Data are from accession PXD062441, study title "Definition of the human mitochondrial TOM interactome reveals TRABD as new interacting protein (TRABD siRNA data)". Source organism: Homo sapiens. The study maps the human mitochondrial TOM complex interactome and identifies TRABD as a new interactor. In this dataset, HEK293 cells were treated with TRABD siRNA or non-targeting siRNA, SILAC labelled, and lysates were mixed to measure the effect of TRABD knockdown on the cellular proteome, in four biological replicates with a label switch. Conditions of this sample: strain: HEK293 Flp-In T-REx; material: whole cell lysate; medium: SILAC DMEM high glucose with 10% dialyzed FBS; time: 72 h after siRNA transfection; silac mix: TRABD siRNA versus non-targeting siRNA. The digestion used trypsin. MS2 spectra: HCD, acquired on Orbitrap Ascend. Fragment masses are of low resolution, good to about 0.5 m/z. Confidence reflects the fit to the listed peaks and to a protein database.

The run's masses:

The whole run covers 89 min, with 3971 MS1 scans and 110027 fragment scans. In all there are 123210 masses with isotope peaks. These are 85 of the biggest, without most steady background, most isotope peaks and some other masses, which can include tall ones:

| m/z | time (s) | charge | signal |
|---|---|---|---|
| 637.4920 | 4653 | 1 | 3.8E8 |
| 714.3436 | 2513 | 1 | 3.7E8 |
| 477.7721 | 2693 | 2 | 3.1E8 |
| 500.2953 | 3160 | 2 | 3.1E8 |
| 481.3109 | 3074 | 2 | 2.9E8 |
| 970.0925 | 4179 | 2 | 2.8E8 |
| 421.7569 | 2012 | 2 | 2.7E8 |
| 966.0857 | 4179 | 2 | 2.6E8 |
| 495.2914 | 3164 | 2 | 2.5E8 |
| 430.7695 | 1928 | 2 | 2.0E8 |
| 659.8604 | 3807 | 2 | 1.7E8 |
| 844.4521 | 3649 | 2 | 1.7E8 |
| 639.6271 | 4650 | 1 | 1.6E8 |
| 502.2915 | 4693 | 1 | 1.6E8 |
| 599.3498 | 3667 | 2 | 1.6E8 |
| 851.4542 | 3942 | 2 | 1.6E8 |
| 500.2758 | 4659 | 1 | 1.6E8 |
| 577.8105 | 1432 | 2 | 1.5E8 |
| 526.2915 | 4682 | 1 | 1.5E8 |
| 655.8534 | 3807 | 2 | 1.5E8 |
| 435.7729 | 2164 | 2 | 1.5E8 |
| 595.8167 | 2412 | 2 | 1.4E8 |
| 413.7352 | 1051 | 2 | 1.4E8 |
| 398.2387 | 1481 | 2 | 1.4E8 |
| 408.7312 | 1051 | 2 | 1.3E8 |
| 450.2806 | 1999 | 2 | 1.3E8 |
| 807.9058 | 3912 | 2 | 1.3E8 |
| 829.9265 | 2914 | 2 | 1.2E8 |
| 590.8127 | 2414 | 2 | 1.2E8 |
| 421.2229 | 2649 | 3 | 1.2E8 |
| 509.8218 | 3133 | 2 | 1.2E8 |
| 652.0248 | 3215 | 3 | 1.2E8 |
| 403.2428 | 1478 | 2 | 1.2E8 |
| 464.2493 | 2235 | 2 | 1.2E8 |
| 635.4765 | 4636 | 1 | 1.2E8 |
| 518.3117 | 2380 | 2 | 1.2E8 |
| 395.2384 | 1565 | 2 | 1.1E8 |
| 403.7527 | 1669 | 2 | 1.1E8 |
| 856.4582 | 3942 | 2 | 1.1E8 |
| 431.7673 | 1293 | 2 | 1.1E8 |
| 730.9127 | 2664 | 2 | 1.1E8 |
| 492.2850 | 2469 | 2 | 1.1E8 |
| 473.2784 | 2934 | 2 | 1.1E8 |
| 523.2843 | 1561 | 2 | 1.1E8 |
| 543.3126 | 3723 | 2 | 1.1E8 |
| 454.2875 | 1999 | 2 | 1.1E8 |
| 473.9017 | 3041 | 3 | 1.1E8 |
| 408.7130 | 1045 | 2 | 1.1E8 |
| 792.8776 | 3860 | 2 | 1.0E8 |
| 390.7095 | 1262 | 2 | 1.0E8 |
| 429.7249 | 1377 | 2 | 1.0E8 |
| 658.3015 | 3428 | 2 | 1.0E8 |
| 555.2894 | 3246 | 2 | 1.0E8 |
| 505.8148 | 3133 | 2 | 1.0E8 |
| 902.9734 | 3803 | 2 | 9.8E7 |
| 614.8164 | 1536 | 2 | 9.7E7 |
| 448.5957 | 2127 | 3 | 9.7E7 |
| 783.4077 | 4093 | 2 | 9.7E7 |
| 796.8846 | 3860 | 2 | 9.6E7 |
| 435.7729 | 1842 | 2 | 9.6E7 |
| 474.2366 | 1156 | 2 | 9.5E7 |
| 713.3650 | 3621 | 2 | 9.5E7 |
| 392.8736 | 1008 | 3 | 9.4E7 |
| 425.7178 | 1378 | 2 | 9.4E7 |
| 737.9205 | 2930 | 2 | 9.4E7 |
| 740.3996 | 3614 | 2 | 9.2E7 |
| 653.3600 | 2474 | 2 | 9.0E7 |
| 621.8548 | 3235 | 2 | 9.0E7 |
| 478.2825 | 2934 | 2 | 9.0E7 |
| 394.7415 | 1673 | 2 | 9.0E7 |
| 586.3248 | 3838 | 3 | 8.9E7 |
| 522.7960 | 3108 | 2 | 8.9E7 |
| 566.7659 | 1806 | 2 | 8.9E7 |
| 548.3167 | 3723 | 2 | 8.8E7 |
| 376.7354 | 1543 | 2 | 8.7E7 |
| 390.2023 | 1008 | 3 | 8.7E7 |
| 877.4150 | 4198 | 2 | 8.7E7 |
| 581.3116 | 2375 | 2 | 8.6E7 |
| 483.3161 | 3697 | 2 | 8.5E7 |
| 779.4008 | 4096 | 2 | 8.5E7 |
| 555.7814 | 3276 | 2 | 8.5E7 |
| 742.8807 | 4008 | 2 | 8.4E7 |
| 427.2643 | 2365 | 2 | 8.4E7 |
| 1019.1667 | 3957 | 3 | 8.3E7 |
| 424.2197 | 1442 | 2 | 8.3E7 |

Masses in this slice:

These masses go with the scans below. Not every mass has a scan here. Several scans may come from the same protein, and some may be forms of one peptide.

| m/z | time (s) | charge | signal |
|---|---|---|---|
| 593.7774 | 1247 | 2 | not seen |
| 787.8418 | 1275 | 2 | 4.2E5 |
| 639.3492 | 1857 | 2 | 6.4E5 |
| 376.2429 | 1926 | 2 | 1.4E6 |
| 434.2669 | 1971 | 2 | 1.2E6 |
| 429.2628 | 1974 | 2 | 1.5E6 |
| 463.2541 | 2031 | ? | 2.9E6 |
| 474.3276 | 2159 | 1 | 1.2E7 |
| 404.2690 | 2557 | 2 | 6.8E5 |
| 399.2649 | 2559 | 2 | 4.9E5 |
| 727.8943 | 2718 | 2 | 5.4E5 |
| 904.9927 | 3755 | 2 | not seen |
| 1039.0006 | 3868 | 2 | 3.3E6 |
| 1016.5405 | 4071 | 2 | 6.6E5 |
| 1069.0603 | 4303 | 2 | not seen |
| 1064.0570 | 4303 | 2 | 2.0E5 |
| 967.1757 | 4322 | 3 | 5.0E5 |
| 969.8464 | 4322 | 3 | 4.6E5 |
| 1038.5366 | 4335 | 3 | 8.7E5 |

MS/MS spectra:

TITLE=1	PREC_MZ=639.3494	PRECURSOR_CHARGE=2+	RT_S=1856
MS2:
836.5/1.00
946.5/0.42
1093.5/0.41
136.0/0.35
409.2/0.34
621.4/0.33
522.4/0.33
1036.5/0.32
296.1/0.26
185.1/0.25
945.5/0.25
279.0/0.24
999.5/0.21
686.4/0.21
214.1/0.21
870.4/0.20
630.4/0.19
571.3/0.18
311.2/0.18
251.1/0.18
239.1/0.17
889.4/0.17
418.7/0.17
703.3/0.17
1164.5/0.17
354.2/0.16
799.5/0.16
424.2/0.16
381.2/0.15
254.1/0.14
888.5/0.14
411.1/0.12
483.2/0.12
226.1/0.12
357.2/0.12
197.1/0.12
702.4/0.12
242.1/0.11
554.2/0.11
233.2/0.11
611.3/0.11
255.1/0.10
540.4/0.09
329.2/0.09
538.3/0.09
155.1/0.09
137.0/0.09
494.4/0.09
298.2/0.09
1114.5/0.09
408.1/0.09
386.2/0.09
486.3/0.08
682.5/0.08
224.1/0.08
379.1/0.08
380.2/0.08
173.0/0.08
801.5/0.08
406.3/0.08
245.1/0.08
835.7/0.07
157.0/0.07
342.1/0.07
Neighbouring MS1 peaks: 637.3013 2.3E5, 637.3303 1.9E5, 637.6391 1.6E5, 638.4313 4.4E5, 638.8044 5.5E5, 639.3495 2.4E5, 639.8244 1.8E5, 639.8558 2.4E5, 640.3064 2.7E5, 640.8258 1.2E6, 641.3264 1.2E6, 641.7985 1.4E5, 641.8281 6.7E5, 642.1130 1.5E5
What each peak is:
y1 155.1
y3 354.2
y4 483.2
y5 611.3
y7 836.5
y7²⁺ 418.7
y9 1036.5
b2 242.1
b3 329.2
b2-H2O 224.1
b3-H2O 311.2
b4-H2O 424.2
b5-NH3 522.4
a2 214.1
precursor-H2O²⁺ 630.4
Top hit: QLSLPQQEAQK[Label:13C(6)15N(2)] [confident]

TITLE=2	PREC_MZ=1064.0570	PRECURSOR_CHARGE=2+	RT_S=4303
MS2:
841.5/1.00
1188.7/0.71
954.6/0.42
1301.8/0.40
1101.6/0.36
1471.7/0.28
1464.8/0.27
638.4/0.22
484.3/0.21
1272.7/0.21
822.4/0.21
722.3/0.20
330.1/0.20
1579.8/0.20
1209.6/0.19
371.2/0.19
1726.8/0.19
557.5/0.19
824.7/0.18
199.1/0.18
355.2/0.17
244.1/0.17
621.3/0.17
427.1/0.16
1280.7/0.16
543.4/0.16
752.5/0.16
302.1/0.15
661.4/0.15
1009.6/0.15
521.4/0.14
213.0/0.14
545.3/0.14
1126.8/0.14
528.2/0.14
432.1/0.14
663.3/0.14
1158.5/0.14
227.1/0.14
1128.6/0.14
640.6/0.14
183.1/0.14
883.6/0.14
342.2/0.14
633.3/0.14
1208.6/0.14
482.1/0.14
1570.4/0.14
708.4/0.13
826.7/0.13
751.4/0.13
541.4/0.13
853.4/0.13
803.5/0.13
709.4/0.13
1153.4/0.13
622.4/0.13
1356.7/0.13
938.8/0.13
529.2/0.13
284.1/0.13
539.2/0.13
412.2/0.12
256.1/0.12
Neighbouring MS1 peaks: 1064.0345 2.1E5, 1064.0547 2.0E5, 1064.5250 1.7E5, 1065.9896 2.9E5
What each peak is:
y7 841.5
y8 954.6
y9 1101.6
y10 1188.7
y11 1301.8
y12 1464.8
y13 1579.8
y14 1726.8
b3 330.1
b6 663.3
b2-H2O 183.1
a3 302.1
Top hit: VTEAFDYLSFLPLQTVQR [confident]

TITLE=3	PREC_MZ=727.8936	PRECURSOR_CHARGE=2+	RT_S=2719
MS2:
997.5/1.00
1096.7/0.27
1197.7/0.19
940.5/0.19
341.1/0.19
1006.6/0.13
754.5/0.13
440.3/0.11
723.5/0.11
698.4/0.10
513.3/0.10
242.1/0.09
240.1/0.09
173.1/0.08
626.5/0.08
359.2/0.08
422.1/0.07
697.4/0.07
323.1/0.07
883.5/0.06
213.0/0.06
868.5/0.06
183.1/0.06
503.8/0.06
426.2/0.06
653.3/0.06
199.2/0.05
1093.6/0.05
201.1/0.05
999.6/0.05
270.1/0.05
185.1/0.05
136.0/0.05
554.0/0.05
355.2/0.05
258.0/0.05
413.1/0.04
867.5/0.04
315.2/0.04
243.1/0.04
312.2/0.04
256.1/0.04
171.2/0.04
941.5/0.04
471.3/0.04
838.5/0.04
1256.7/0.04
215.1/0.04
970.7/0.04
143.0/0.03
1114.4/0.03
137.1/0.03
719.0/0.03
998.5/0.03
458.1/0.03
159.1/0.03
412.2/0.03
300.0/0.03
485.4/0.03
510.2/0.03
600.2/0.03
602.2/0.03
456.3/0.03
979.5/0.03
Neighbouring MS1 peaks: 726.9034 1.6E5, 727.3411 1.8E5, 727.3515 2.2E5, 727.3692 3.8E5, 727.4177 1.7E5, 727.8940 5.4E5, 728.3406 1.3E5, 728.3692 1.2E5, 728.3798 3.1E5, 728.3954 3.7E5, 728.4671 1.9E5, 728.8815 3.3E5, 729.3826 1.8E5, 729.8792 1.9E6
What each peak is:
y1 185.1
y2 242.1
y3 355.2
y4 426.2
y5 513.3
y6 626.5
y7 754.5
y8 883.5
y9 940.5
y10 997.5
y11 1096.7
y12 1197.7
b2 159.1
b3 258.0
b4 359.2
b5 458.1
y10-H2O 979.5
b3-H2O 240.1
b4-H2O 341.1
b5-H2O 440.3
precursor-H2O²⁺ 719.0
y9 isotope 941.5
y10 isotope 998.5
Top hit: ASVTVGGEQISAIGR[Label:13C(6)15N(4)] [confident]

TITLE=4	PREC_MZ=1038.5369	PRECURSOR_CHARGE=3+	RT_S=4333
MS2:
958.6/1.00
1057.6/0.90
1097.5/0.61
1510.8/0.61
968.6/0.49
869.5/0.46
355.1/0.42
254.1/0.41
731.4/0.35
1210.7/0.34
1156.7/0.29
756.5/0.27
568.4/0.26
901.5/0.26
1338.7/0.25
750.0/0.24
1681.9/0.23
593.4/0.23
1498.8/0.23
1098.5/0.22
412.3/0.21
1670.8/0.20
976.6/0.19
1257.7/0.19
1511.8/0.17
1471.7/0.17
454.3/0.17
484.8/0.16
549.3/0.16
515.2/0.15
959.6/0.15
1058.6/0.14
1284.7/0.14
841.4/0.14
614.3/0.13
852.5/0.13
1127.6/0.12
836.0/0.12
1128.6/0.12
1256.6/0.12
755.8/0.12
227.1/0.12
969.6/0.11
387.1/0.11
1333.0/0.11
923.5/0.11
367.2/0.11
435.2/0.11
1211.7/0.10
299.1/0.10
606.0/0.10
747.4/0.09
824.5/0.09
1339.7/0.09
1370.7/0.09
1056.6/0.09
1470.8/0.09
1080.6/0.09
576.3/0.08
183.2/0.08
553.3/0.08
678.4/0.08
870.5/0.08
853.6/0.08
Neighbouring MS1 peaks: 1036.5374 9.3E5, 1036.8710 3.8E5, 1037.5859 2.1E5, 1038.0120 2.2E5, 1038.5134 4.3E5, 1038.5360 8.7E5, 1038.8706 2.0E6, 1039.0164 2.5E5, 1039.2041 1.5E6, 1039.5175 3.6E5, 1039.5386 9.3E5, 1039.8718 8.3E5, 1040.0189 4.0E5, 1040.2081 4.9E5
What each peak is:
b2 227.1
b3 355.1
b4 515.2
b5 678.4
b11 1284.7
b24²⁺ 1370.7
b9-H2O 1080.6
b12-NH3 1338.7
a6 747.4
a11 1256.6
b12-NH3 isotope 1339.7
Top hit: LLQC[Carbamidomethyl]YPPPEDAAVKGRLVEC[Carbamidomethyl]LETVLN[Deamidated]K [unlikely]; LLQC[Carbamidomethyl]YPPPEDAAVKGRLVEC[Carbamidomethyl]LETVLNK at M+1 [unlikely]

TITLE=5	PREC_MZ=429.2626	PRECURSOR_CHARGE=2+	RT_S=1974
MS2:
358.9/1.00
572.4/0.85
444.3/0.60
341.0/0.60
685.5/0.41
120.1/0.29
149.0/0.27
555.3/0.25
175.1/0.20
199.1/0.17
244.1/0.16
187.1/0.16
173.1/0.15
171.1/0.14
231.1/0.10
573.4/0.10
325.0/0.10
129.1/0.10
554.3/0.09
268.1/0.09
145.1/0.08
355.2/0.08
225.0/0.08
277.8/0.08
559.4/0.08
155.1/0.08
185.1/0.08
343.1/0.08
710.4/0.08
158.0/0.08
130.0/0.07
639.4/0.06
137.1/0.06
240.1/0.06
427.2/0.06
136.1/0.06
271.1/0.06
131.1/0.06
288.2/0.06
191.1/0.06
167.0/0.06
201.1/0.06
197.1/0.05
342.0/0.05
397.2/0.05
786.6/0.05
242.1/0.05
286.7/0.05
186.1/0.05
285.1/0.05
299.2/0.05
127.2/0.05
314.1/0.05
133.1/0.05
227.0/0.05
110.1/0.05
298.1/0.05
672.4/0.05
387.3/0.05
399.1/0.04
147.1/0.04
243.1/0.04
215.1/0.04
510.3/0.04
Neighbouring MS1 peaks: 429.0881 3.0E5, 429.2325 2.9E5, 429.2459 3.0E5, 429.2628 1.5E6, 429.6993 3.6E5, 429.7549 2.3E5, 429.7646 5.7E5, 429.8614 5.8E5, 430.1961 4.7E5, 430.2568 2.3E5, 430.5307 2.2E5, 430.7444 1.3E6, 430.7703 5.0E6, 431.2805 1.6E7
What each peak is:
y1 175.1
y2 288.2
y3 387.3
y4 444.3
y5 572.4
y5²⁺ 286.7
y6 685.5
y7 786.6
b2 173.1
y5-H2O 554.3
y5-NH3 555.3
b2-H2O 155.1
b3-H2O 268.1
b4-NH3 397.2
a2 145.1
y5 isotope 573.4
Top hit: ATIQGVLR [confident]

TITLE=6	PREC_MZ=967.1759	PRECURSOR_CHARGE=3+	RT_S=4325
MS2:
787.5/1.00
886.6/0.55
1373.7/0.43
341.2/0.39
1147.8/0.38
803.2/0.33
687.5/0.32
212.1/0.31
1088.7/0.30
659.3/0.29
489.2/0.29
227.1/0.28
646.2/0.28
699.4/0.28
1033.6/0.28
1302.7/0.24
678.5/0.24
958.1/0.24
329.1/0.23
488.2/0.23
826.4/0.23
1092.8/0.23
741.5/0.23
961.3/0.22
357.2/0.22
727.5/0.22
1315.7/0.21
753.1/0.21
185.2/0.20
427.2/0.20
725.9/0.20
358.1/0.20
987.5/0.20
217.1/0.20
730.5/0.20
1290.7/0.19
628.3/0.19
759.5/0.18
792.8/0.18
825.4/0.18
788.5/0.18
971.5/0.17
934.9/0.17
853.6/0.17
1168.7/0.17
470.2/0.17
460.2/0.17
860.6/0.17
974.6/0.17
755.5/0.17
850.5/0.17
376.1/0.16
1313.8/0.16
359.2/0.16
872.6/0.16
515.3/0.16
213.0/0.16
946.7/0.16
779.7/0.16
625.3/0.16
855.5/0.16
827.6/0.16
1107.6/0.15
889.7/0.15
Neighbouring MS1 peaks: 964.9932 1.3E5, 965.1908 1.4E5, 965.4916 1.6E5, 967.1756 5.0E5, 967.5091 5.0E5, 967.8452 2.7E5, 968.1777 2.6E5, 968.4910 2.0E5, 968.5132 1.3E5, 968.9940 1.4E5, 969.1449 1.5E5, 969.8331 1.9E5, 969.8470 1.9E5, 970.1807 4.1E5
What each peak is:
y3 376.1
y4 489.2
y6 659.3
y7 730.5
y8 787.5
y9 886.6
y10 1033.6
y11 1147.8
y13 1373.7
y13²⁺ 687.5
y15²⁺ 792.8
y16²⁺ 850.5
b2 227.1
b5 488.2
b7 646.2
b8 759.5
b9 872.6
b10 987.5
b13 1315.7
b5-H2O 470.2
b7-H2O 628.3
b16-H2O²⁺ 803.2
precursor-H2O³⁺ 961.3
y8 isotope 788.5
Top hit: LLGFGSALLDNVDPNPENFVGAGIIQTK [confident]

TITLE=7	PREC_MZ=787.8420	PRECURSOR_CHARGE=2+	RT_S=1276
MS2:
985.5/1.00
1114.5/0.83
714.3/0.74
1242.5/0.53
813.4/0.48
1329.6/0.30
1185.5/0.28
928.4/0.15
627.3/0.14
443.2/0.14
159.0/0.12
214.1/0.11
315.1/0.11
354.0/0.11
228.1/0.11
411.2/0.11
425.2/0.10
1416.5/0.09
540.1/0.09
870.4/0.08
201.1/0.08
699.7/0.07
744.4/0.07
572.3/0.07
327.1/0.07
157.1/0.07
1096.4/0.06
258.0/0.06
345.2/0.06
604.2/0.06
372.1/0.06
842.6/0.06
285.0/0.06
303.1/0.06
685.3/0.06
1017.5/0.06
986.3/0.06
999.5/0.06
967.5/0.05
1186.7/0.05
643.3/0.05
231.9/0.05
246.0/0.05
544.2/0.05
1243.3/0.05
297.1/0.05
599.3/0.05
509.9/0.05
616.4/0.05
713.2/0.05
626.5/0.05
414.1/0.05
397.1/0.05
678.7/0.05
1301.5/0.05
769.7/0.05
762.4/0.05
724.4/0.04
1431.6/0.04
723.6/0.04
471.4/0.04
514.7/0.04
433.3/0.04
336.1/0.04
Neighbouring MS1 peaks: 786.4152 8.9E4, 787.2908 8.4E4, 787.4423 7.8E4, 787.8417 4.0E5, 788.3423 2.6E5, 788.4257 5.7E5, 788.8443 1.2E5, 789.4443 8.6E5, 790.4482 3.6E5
What each peak is:
y3 411.2
y4 540.1
y5 627.3
y6 714.3
y7 813.4
y8 928.4
y9 985.5
y10 1114.5
y11 1185.5
y12 1242.5
y13 1329.6
y14 1416.5
b2 159.0
y9-H2O 967.5
y10-H2O 1096.4
b3-H2O 228.1
b4-H2O 315.1
b5-H2O 372.1
b6-H2O 443.2
b7-H2O 572.3
b12-H2O 1017.5
a6 433.3
a15 1431.6
y9 isotope 986.3
Top hit: SASSGAEGDVSSER[Label:13C(6)15N(4)]EP [confident]

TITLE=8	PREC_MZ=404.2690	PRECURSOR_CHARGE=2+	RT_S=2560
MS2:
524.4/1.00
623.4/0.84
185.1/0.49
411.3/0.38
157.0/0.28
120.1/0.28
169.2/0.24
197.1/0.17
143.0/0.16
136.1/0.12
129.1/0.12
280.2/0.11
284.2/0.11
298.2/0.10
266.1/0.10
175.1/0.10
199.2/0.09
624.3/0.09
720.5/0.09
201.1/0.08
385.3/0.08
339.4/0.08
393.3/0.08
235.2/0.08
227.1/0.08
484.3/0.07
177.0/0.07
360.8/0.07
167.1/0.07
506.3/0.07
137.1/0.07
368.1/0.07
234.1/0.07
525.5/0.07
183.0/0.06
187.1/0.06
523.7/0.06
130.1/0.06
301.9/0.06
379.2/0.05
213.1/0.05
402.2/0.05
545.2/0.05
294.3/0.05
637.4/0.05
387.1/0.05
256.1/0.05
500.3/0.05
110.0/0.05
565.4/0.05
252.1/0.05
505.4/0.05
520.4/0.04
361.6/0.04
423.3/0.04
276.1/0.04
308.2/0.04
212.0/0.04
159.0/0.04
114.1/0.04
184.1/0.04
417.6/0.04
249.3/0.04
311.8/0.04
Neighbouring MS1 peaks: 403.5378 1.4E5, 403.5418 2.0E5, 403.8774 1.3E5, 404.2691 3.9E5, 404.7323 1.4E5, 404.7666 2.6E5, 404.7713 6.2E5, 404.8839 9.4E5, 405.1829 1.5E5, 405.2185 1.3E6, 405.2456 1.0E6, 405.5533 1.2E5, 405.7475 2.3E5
What each peak is:
y2 298.2
y3 411.3
y4 524.4
y5 623.4
y6 720.5
b3 284.2
y2-H2O 280.2
y3-H2O 393.3
b3-H2O 266.1
b4-H2O 379.2
a2 157.0
a3 256.1
y1 or b2 185.1
y4 isotope 525.5
y5 isotope 624.3
Top hit: SPVILLR[Label:13C(6)15N(4)] [confident]

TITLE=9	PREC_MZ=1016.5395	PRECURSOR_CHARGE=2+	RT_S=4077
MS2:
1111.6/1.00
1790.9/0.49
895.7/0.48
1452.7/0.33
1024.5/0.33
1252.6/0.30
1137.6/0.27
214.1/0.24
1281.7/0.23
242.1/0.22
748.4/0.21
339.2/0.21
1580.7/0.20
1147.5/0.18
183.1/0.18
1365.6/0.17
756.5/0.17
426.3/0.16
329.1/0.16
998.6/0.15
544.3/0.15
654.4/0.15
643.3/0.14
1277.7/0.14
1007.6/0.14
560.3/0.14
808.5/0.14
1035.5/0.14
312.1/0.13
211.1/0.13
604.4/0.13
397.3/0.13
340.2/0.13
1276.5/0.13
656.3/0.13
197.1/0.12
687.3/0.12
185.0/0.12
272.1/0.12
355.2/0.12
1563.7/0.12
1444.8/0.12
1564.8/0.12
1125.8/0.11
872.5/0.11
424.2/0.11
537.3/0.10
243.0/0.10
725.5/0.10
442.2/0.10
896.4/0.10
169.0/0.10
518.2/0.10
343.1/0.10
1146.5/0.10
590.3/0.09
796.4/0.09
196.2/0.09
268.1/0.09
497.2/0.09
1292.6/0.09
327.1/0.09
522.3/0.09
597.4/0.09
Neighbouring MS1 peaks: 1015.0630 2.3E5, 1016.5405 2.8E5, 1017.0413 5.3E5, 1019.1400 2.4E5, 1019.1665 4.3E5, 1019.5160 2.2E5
What each peak is:
y1 185.0
y2 272.1
y3 343.1
y7 725.5
y8 796.4
y11 1111.6
y13 1281.7
y14 1444.8
b2 211.1
b7 808.5
b10-H2O 1147.5
a2 183.1
a4 397.3
a5 560.3
precursor-H2O²⁺ 1007.6
Top hit: LPVDYYGIPFAAPTALASR[Label:13C(6)15N(4)] [confident]

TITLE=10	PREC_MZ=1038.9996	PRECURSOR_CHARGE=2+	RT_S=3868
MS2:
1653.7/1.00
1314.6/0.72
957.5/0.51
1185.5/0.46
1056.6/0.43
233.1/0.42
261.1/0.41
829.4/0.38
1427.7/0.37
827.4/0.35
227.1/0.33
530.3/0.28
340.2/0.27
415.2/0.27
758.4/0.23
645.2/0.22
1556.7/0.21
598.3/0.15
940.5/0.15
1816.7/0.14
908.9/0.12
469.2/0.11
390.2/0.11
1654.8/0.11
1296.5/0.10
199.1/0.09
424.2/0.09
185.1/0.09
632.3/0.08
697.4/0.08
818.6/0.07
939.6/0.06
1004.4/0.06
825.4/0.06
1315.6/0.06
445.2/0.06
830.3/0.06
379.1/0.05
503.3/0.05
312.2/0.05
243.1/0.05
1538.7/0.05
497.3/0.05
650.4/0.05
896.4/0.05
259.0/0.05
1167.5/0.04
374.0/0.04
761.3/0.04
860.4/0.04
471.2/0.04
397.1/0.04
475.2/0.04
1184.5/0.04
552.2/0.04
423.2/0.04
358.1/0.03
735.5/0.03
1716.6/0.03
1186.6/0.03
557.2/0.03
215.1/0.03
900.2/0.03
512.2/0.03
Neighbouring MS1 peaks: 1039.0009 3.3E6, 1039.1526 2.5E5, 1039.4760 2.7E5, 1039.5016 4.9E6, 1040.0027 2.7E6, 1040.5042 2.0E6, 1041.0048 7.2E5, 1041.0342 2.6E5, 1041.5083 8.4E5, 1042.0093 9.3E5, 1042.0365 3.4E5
What each peak is:
y1 185.1
y3 415.2
y4 530.3
y5 645.2
y6 758.4
y7 829.4
y8 957.5
y9 1056.6
y10 1185.5
y11 1314.6
y12 1427.7
y13 1556.7
y14 1653.7
y14²⁺ 827.4
y15 1816.7
y15²⁺ 908.9
b2 261.1
b3 424.2
b5 650.4
y3-H2O 397.1
y4-H2O 512.2
y8-H2O 939.6
y8-NH3 940.5
y10-H2O 1167.5
y11-H2O 1296.5
y13-H2O 1538.7
b2-H2O 243.1
b4-H2O 503.3
b5-H2O 632.3
a2 233.1
a6 735.5
y7 isotope 830.3
y10 isotope 1186.6
y11 isotope 1315.6
y14 isotope 1654.8
Top hit: IFYPEIEEVQALDDTER[Label:13C(6)15N(4)] [confident]

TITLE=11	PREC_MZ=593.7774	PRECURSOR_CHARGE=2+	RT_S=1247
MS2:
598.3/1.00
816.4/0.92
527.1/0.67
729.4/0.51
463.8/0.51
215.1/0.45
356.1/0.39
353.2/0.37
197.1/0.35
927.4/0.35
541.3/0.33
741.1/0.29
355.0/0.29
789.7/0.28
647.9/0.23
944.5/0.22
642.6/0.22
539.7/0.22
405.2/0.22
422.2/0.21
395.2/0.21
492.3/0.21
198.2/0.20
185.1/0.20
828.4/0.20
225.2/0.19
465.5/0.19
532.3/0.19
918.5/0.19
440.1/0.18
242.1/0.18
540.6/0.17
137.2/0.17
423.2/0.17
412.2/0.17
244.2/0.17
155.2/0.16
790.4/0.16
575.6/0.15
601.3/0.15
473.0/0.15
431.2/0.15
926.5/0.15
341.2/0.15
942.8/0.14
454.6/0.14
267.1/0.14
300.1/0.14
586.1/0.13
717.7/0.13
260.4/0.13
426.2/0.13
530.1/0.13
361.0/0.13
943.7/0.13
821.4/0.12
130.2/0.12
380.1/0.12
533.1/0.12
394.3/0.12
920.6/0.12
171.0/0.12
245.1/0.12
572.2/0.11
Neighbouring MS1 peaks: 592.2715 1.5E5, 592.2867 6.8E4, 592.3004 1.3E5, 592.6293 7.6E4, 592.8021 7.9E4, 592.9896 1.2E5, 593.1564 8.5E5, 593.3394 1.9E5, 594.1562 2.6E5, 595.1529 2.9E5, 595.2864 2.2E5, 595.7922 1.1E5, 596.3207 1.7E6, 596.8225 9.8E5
What each peak is:
y1 155.2
y3 412.2
y4 527.1
y5 598.3
y6 729.4
y7 816.4
y8 944.5
y2-NH3 267.1
y3-H2O 394.3
y8-NH3 927.4
b2-H2O 225.2
b3-H2O 353.2
a2 215.1
Top hit: ELQSMADQEK[Label:13C(6)15N(2)] [confident]

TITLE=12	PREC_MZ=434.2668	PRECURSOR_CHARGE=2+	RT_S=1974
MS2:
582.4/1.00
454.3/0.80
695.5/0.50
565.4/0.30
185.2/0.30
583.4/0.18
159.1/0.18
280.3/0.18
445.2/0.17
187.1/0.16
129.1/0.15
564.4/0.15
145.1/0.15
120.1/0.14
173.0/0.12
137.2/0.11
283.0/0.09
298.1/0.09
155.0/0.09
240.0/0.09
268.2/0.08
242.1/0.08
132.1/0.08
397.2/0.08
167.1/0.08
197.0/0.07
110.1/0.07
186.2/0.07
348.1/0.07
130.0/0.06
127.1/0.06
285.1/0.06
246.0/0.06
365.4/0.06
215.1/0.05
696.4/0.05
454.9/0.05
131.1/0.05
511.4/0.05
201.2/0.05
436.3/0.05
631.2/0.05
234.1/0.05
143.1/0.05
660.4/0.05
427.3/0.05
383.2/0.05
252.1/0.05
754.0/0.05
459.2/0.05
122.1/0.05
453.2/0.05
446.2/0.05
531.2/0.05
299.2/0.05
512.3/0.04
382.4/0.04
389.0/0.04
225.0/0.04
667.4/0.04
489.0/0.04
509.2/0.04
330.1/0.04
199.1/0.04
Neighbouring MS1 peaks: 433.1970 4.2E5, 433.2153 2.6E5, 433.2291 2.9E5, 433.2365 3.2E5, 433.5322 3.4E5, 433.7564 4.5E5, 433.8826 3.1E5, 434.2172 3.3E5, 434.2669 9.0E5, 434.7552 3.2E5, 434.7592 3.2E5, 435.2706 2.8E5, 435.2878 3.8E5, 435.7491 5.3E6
Against scan 5, the neutral mass is about 10.01 Da heavier. Shared peaks include that scan's b2. Shifted by that mass: that scan's y1 to 185.2, y2 to 298.1, y4 to 454.3, y5 to 582.4, y6 to 695.5.
What each peak is:
y1 185.2
y2 298.1
y4 454.3
y5 582.4
y6 695.5
b2 173.0
y1-H2O 167.1
y2-H2O 280.3
y4-H2O 436.3
b2-H2O 155.0
b3-H2O 268.2
b5-H2O 453.2
a2 145.1
y5 isotope 583.4
y6 isotope 696.4
Top hit: ATIQGVLR[Label:13C(6)15N(4)] [confident]

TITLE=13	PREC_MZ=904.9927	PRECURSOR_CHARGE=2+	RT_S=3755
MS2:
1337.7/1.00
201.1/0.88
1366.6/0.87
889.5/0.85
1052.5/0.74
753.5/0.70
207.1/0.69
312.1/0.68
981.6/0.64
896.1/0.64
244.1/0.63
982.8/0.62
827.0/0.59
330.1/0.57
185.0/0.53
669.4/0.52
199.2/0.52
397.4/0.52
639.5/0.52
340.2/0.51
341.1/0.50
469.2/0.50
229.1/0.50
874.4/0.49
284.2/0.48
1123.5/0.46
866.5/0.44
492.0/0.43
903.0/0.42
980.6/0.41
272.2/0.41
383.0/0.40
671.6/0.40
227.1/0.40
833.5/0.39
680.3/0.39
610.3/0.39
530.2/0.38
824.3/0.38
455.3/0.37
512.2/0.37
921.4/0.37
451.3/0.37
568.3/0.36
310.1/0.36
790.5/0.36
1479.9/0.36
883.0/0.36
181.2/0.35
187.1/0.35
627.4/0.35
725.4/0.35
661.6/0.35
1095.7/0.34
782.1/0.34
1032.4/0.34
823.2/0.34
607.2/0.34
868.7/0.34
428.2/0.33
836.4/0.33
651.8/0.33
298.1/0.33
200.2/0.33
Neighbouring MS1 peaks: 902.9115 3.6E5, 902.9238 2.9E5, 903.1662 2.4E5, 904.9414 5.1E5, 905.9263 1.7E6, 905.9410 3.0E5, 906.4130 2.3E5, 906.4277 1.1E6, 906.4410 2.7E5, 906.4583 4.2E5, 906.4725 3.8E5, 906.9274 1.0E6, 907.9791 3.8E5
What each peak is:
y1 185.0
y7 753.5
y8 866.5
y9 980.6
y12 1337.7
y12²⁺ 669.4
b2 227.1
b7-H2O 680.3
a2 199.2
y2 or b3 298.1
precursor-H2O²⁺ 896.1
Top hit: IIASSPEMNLPTVSALR[Label:13C(6)15N(4)] [probable]

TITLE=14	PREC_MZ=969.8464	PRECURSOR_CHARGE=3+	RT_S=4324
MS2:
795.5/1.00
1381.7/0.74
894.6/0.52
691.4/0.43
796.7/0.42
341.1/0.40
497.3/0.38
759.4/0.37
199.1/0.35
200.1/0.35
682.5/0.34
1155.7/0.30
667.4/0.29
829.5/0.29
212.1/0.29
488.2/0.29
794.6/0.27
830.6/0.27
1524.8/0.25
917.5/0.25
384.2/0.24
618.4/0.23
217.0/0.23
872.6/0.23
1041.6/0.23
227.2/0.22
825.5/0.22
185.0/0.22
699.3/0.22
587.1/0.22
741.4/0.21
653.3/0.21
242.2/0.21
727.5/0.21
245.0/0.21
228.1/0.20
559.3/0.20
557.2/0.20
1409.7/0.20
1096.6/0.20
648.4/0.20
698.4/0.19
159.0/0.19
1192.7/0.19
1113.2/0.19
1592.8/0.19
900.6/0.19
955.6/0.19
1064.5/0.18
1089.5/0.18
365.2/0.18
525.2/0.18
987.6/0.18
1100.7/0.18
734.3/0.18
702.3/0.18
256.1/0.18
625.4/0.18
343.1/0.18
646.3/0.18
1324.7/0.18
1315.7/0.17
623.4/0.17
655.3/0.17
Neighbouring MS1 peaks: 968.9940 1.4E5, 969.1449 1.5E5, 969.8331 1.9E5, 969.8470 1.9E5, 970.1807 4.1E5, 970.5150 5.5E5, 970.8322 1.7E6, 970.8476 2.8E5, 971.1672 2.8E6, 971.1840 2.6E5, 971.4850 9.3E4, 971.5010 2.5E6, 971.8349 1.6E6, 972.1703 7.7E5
Relative to scan 6, the neutral mass is about 8.01 Da heavier. Shared peaks include scan 6's b2, b5, b7, b8, b9, b10 and b13. Moved by the same mass: scan 6's y3 to 384.2, y4 to 497.3, y6 to 667.4, y8 to 795.5, y9 to 894.6.
What each peak is:
y2 256.1
y3 384.2
y4 497.3
y6 667.4
y8 795.5
y9 894.6
y10 1041.6
y11 1155.7
y13 1381.7
y13²⁺ 691.4
y15 1592.8
b2 227.2
b5 488.2
b7 646.3
b8 759.4
b9 872.6
b10 987.6
b13 1315.7
b6-H2O 557.2
b8-H2O 741.4
a2 199.1
a7 618.4
y8 isotope 796.7
Top hit: LLGFGSALLDNVDPNPENFVGAGIIQTK[Label:13C(6)15N(2)] [confident]

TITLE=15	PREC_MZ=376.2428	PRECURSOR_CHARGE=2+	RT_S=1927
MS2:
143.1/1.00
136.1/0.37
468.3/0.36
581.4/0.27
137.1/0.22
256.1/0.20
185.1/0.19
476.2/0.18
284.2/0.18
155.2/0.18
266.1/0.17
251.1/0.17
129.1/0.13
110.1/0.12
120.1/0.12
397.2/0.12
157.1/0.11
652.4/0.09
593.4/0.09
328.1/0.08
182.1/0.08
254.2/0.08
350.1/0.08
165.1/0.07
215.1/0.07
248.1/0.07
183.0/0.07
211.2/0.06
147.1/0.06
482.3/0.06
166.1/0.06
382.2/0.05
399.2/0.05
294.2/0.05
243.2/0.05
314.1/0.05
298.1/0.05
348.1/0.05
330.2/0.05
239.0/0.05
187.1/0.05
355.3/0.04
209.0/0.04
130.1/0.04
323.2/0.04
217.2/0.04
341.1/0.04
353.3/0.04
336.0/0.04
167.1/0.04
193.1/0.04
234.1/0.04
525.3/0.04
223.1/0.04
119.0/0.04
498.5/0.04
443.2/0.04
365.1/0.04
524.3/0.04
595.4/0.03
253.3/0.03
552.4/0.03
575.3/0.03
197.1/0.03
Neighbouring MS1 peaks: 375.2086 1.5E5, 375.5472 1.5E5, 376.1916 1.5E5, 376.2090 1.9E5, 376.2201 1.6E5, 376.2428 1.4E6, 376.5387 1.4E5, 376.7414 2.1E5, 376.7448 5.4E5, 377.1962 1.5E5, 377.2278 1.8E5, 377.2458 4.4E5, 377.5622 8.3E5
What each peak is:
y1 155.2
y3 355.3
y4 468.3
y5 581.4
y6 652.4
b4 397.2
a2 143.1
a3 256.1
y2-H2O or b3-H2O 266.1
y2 or b3 284.2
Top hit: VAILAEK[Label:13C(6)15N(2)] [confident]

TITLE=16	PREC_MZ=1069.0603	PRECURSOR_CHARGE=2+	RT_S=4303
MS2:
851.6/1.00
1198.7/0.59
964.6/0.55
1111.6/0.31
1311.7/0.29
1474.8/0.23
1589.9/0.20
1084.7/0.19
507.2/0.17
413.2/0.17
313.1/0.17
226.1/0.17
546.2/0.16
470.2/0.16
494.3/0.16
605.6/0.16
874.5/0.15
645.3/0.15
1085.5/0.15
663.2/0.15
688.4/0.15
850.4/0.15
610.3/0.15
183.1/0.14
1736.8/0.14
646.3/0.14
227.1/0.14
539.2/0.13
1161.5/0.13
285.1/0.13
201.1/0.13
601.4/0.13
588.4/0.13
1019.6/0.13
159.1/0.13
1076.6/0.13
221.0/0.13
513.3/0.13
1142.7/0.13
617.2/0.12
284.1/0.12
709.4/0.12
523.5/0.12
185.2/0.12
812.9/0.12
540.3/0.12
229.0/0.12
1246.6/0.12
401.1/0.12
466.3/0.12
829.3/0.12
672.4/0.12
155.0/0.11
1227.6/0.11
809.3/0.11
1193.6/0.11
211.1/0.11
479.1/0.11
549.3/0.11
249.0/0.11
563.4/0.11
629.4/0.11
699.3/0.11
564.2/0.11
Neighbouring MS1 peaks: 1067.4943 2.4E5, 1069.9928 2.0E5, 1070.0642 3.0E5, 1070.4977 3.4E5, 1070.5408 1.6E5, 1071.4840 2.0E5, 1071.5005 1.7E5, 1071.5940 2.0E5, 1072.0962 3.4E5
Relative to scan 2, the neutral mass is about 10.01 Da heavier. Recurring here: scan 2's b6. Moved by the same mass: that scan's y7 to 851.6, y8 to 964.6, y9 to 1111.6, y10 to 1198.7, y11 to 1311.7.
What each peak is:
y1 185.2
y2 313.1
y4 513.3
y7 851.6
y8 964.6
y9 1111.6
y10 1198.7
y11 1311.7
y12 1474.8
y13 1589.9
y14 1736.8
y17²⁺ 1019.6
b2 201.1
b4 401.1
b6 663.2
b2-H2O 183.1
b6-H2O 645.3
b7-NH3 809.3
Top hit: VTEAFDYLSFLPLQTVQR[Label:13C(6)15N(4)] [confident]

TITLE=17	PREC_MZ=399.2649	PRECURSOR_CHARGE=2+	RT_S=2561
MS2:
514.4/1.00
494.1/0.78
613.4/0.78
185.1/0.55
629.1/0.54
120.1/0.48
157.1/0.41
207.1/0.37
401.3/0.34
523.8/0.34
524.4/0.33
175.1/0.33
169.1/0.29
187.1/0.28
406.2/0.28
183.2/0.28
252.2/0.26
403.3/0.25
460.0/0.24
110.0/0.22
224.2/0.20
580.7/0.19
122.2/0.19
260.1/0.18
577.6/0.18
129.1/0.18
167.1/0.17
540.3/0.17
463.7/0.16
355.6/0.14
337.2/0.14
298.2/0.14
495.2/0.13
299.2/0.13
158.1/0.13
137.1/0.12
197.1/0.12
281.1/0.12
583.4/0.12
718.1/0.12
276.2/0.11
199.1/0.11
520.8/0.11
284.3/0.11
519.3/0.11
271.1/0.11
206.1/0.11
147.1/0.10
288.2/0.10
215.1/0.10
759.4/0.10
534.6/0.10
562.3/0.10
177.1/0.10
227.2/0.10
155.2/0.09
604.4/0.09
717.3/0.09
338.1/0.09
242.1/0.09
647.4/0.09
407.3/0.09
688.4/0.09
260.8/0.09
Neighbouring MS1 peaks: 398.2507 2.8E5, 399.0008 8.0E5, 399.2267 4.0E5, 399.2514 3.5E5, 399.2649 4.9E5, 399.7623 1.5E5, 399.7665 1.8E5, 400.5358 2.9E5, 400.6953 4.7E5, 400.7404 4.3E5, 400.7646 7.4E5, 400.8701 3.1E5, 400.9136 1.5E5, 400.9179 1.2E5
Compared with scan 8, this peptide measures about 10.01 Da lighter. Shared peaks include scan 8's b3. Moved by the same mass: scan 8's y2 to 288.2, y3 to 401.3, y4 to 514.4, y5 to 613.4.
What each peak is:
y1 175.1
y2 288.2
y3 401.3
y4 514.4
y5 613.4
b2 185.1
b3 284.3
b2-H2O 167.1
a2 157.1
Top hit: SPVILLR [confident]

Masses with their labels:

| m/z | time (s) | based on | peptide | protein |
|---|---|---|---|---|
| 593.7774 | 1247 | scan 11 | ELQSMADQEK[Label:13C(6)15N(2)] | PYCR2 |
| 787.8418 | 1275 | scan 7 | SASSGAEGDVSSER[Label:13C(6)15N(4)]EP | DTD1 |
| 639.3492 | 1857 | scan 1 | QLSLPQQEAQK[Label:13C(6)15N(2)] | AP2A1 |
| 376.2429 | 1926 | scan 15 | VAILAEK[Label:13C(6)15N(2)] | AP2A1 (or a close relative) |
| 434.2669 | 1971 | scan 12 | ATIQGVLR[Label:13C(6)15N(4)] | AP2A1 |
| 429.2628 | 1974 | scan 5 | ATIQGVLR | AP2A1 |
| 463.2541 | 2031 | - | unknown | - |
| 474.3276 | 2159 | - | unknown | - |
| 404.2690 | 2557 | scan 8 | SPVILLR[Label:13C(6)15N(4)] | FANCI |
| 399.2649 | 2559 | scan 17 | SPVILLR | FANCI |
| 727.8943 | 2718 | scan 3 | ASVTVGGEQISAIGR[Label:13C(6)15N(4)] | DTD1 |
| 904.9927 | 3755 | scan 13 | IIASSPEMNLPTVSALR[Label:13C(6)15N(4)] | PYCR2 |
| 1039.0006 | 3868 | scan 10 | IFYPEIEEVQALDDTER[Label:13C(6)15N(4)] | DUT |
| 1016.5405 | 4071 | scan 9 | LPVDYYGIPFAAPTALASR[Label:13C(6)15N(4)] | UBAP2 |
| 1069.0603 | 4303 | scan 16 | VTEAFDYLSFLPLQTVQR[Label:13C(6)15N(4)] | FANCI |
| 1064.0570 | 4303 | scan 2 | VTEAFDYLSFLPLQTVQR | FANCI |
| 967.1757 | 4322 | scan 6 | LLGFGSALLDNVDPNPENFVGAGIIQTK | AP2A1 |
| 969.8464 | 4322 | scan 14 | LLGFGSALLDNVDPNPENFVGAGIIQTK[Label:13C(6)15N(2)] | AP2A1 |
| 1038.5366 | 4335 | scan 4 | LLQC[Carbamidomethyl]YPPPEDAAVKGRLVEC[Carbamidomethyl]LETVLN[Deamidated]K (only a guess) | AP2A1, if the peptide is right |

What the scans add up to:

- Scans 1, 5, 6, 12, 14 and 15: 4 peptides of AP-2 complex subunit alpha-1 (AP2A1, O95782). These scans cover residues 428-434, 557-564, 881-891 and 908-935 of its 977 residues. 1 of the peptides could also come from a close relative. Scan 4 may belong here too.
- Scans 2, 8, 16 and 17: 2 peptides of Fanconi anemia group I protein (FANCI, Q9NVI1). These scans cover residues 481-498 and 1041-1047 of its 1328 residues.
- Scans 3 and 7: 2 peptides of D-aminoacyl-tRNA deacylase 1 (DTD1, Q8TEA8). These scans cover residues 11-25 and 194-209 of its 209 residues.
- Scans 11 and 13: 2 peptides of Pyrroline-5-carboxylate reductase 2 (PYCR2, Q96C36). These scans cover residues 30-46 and 267-276 of its 320 residues.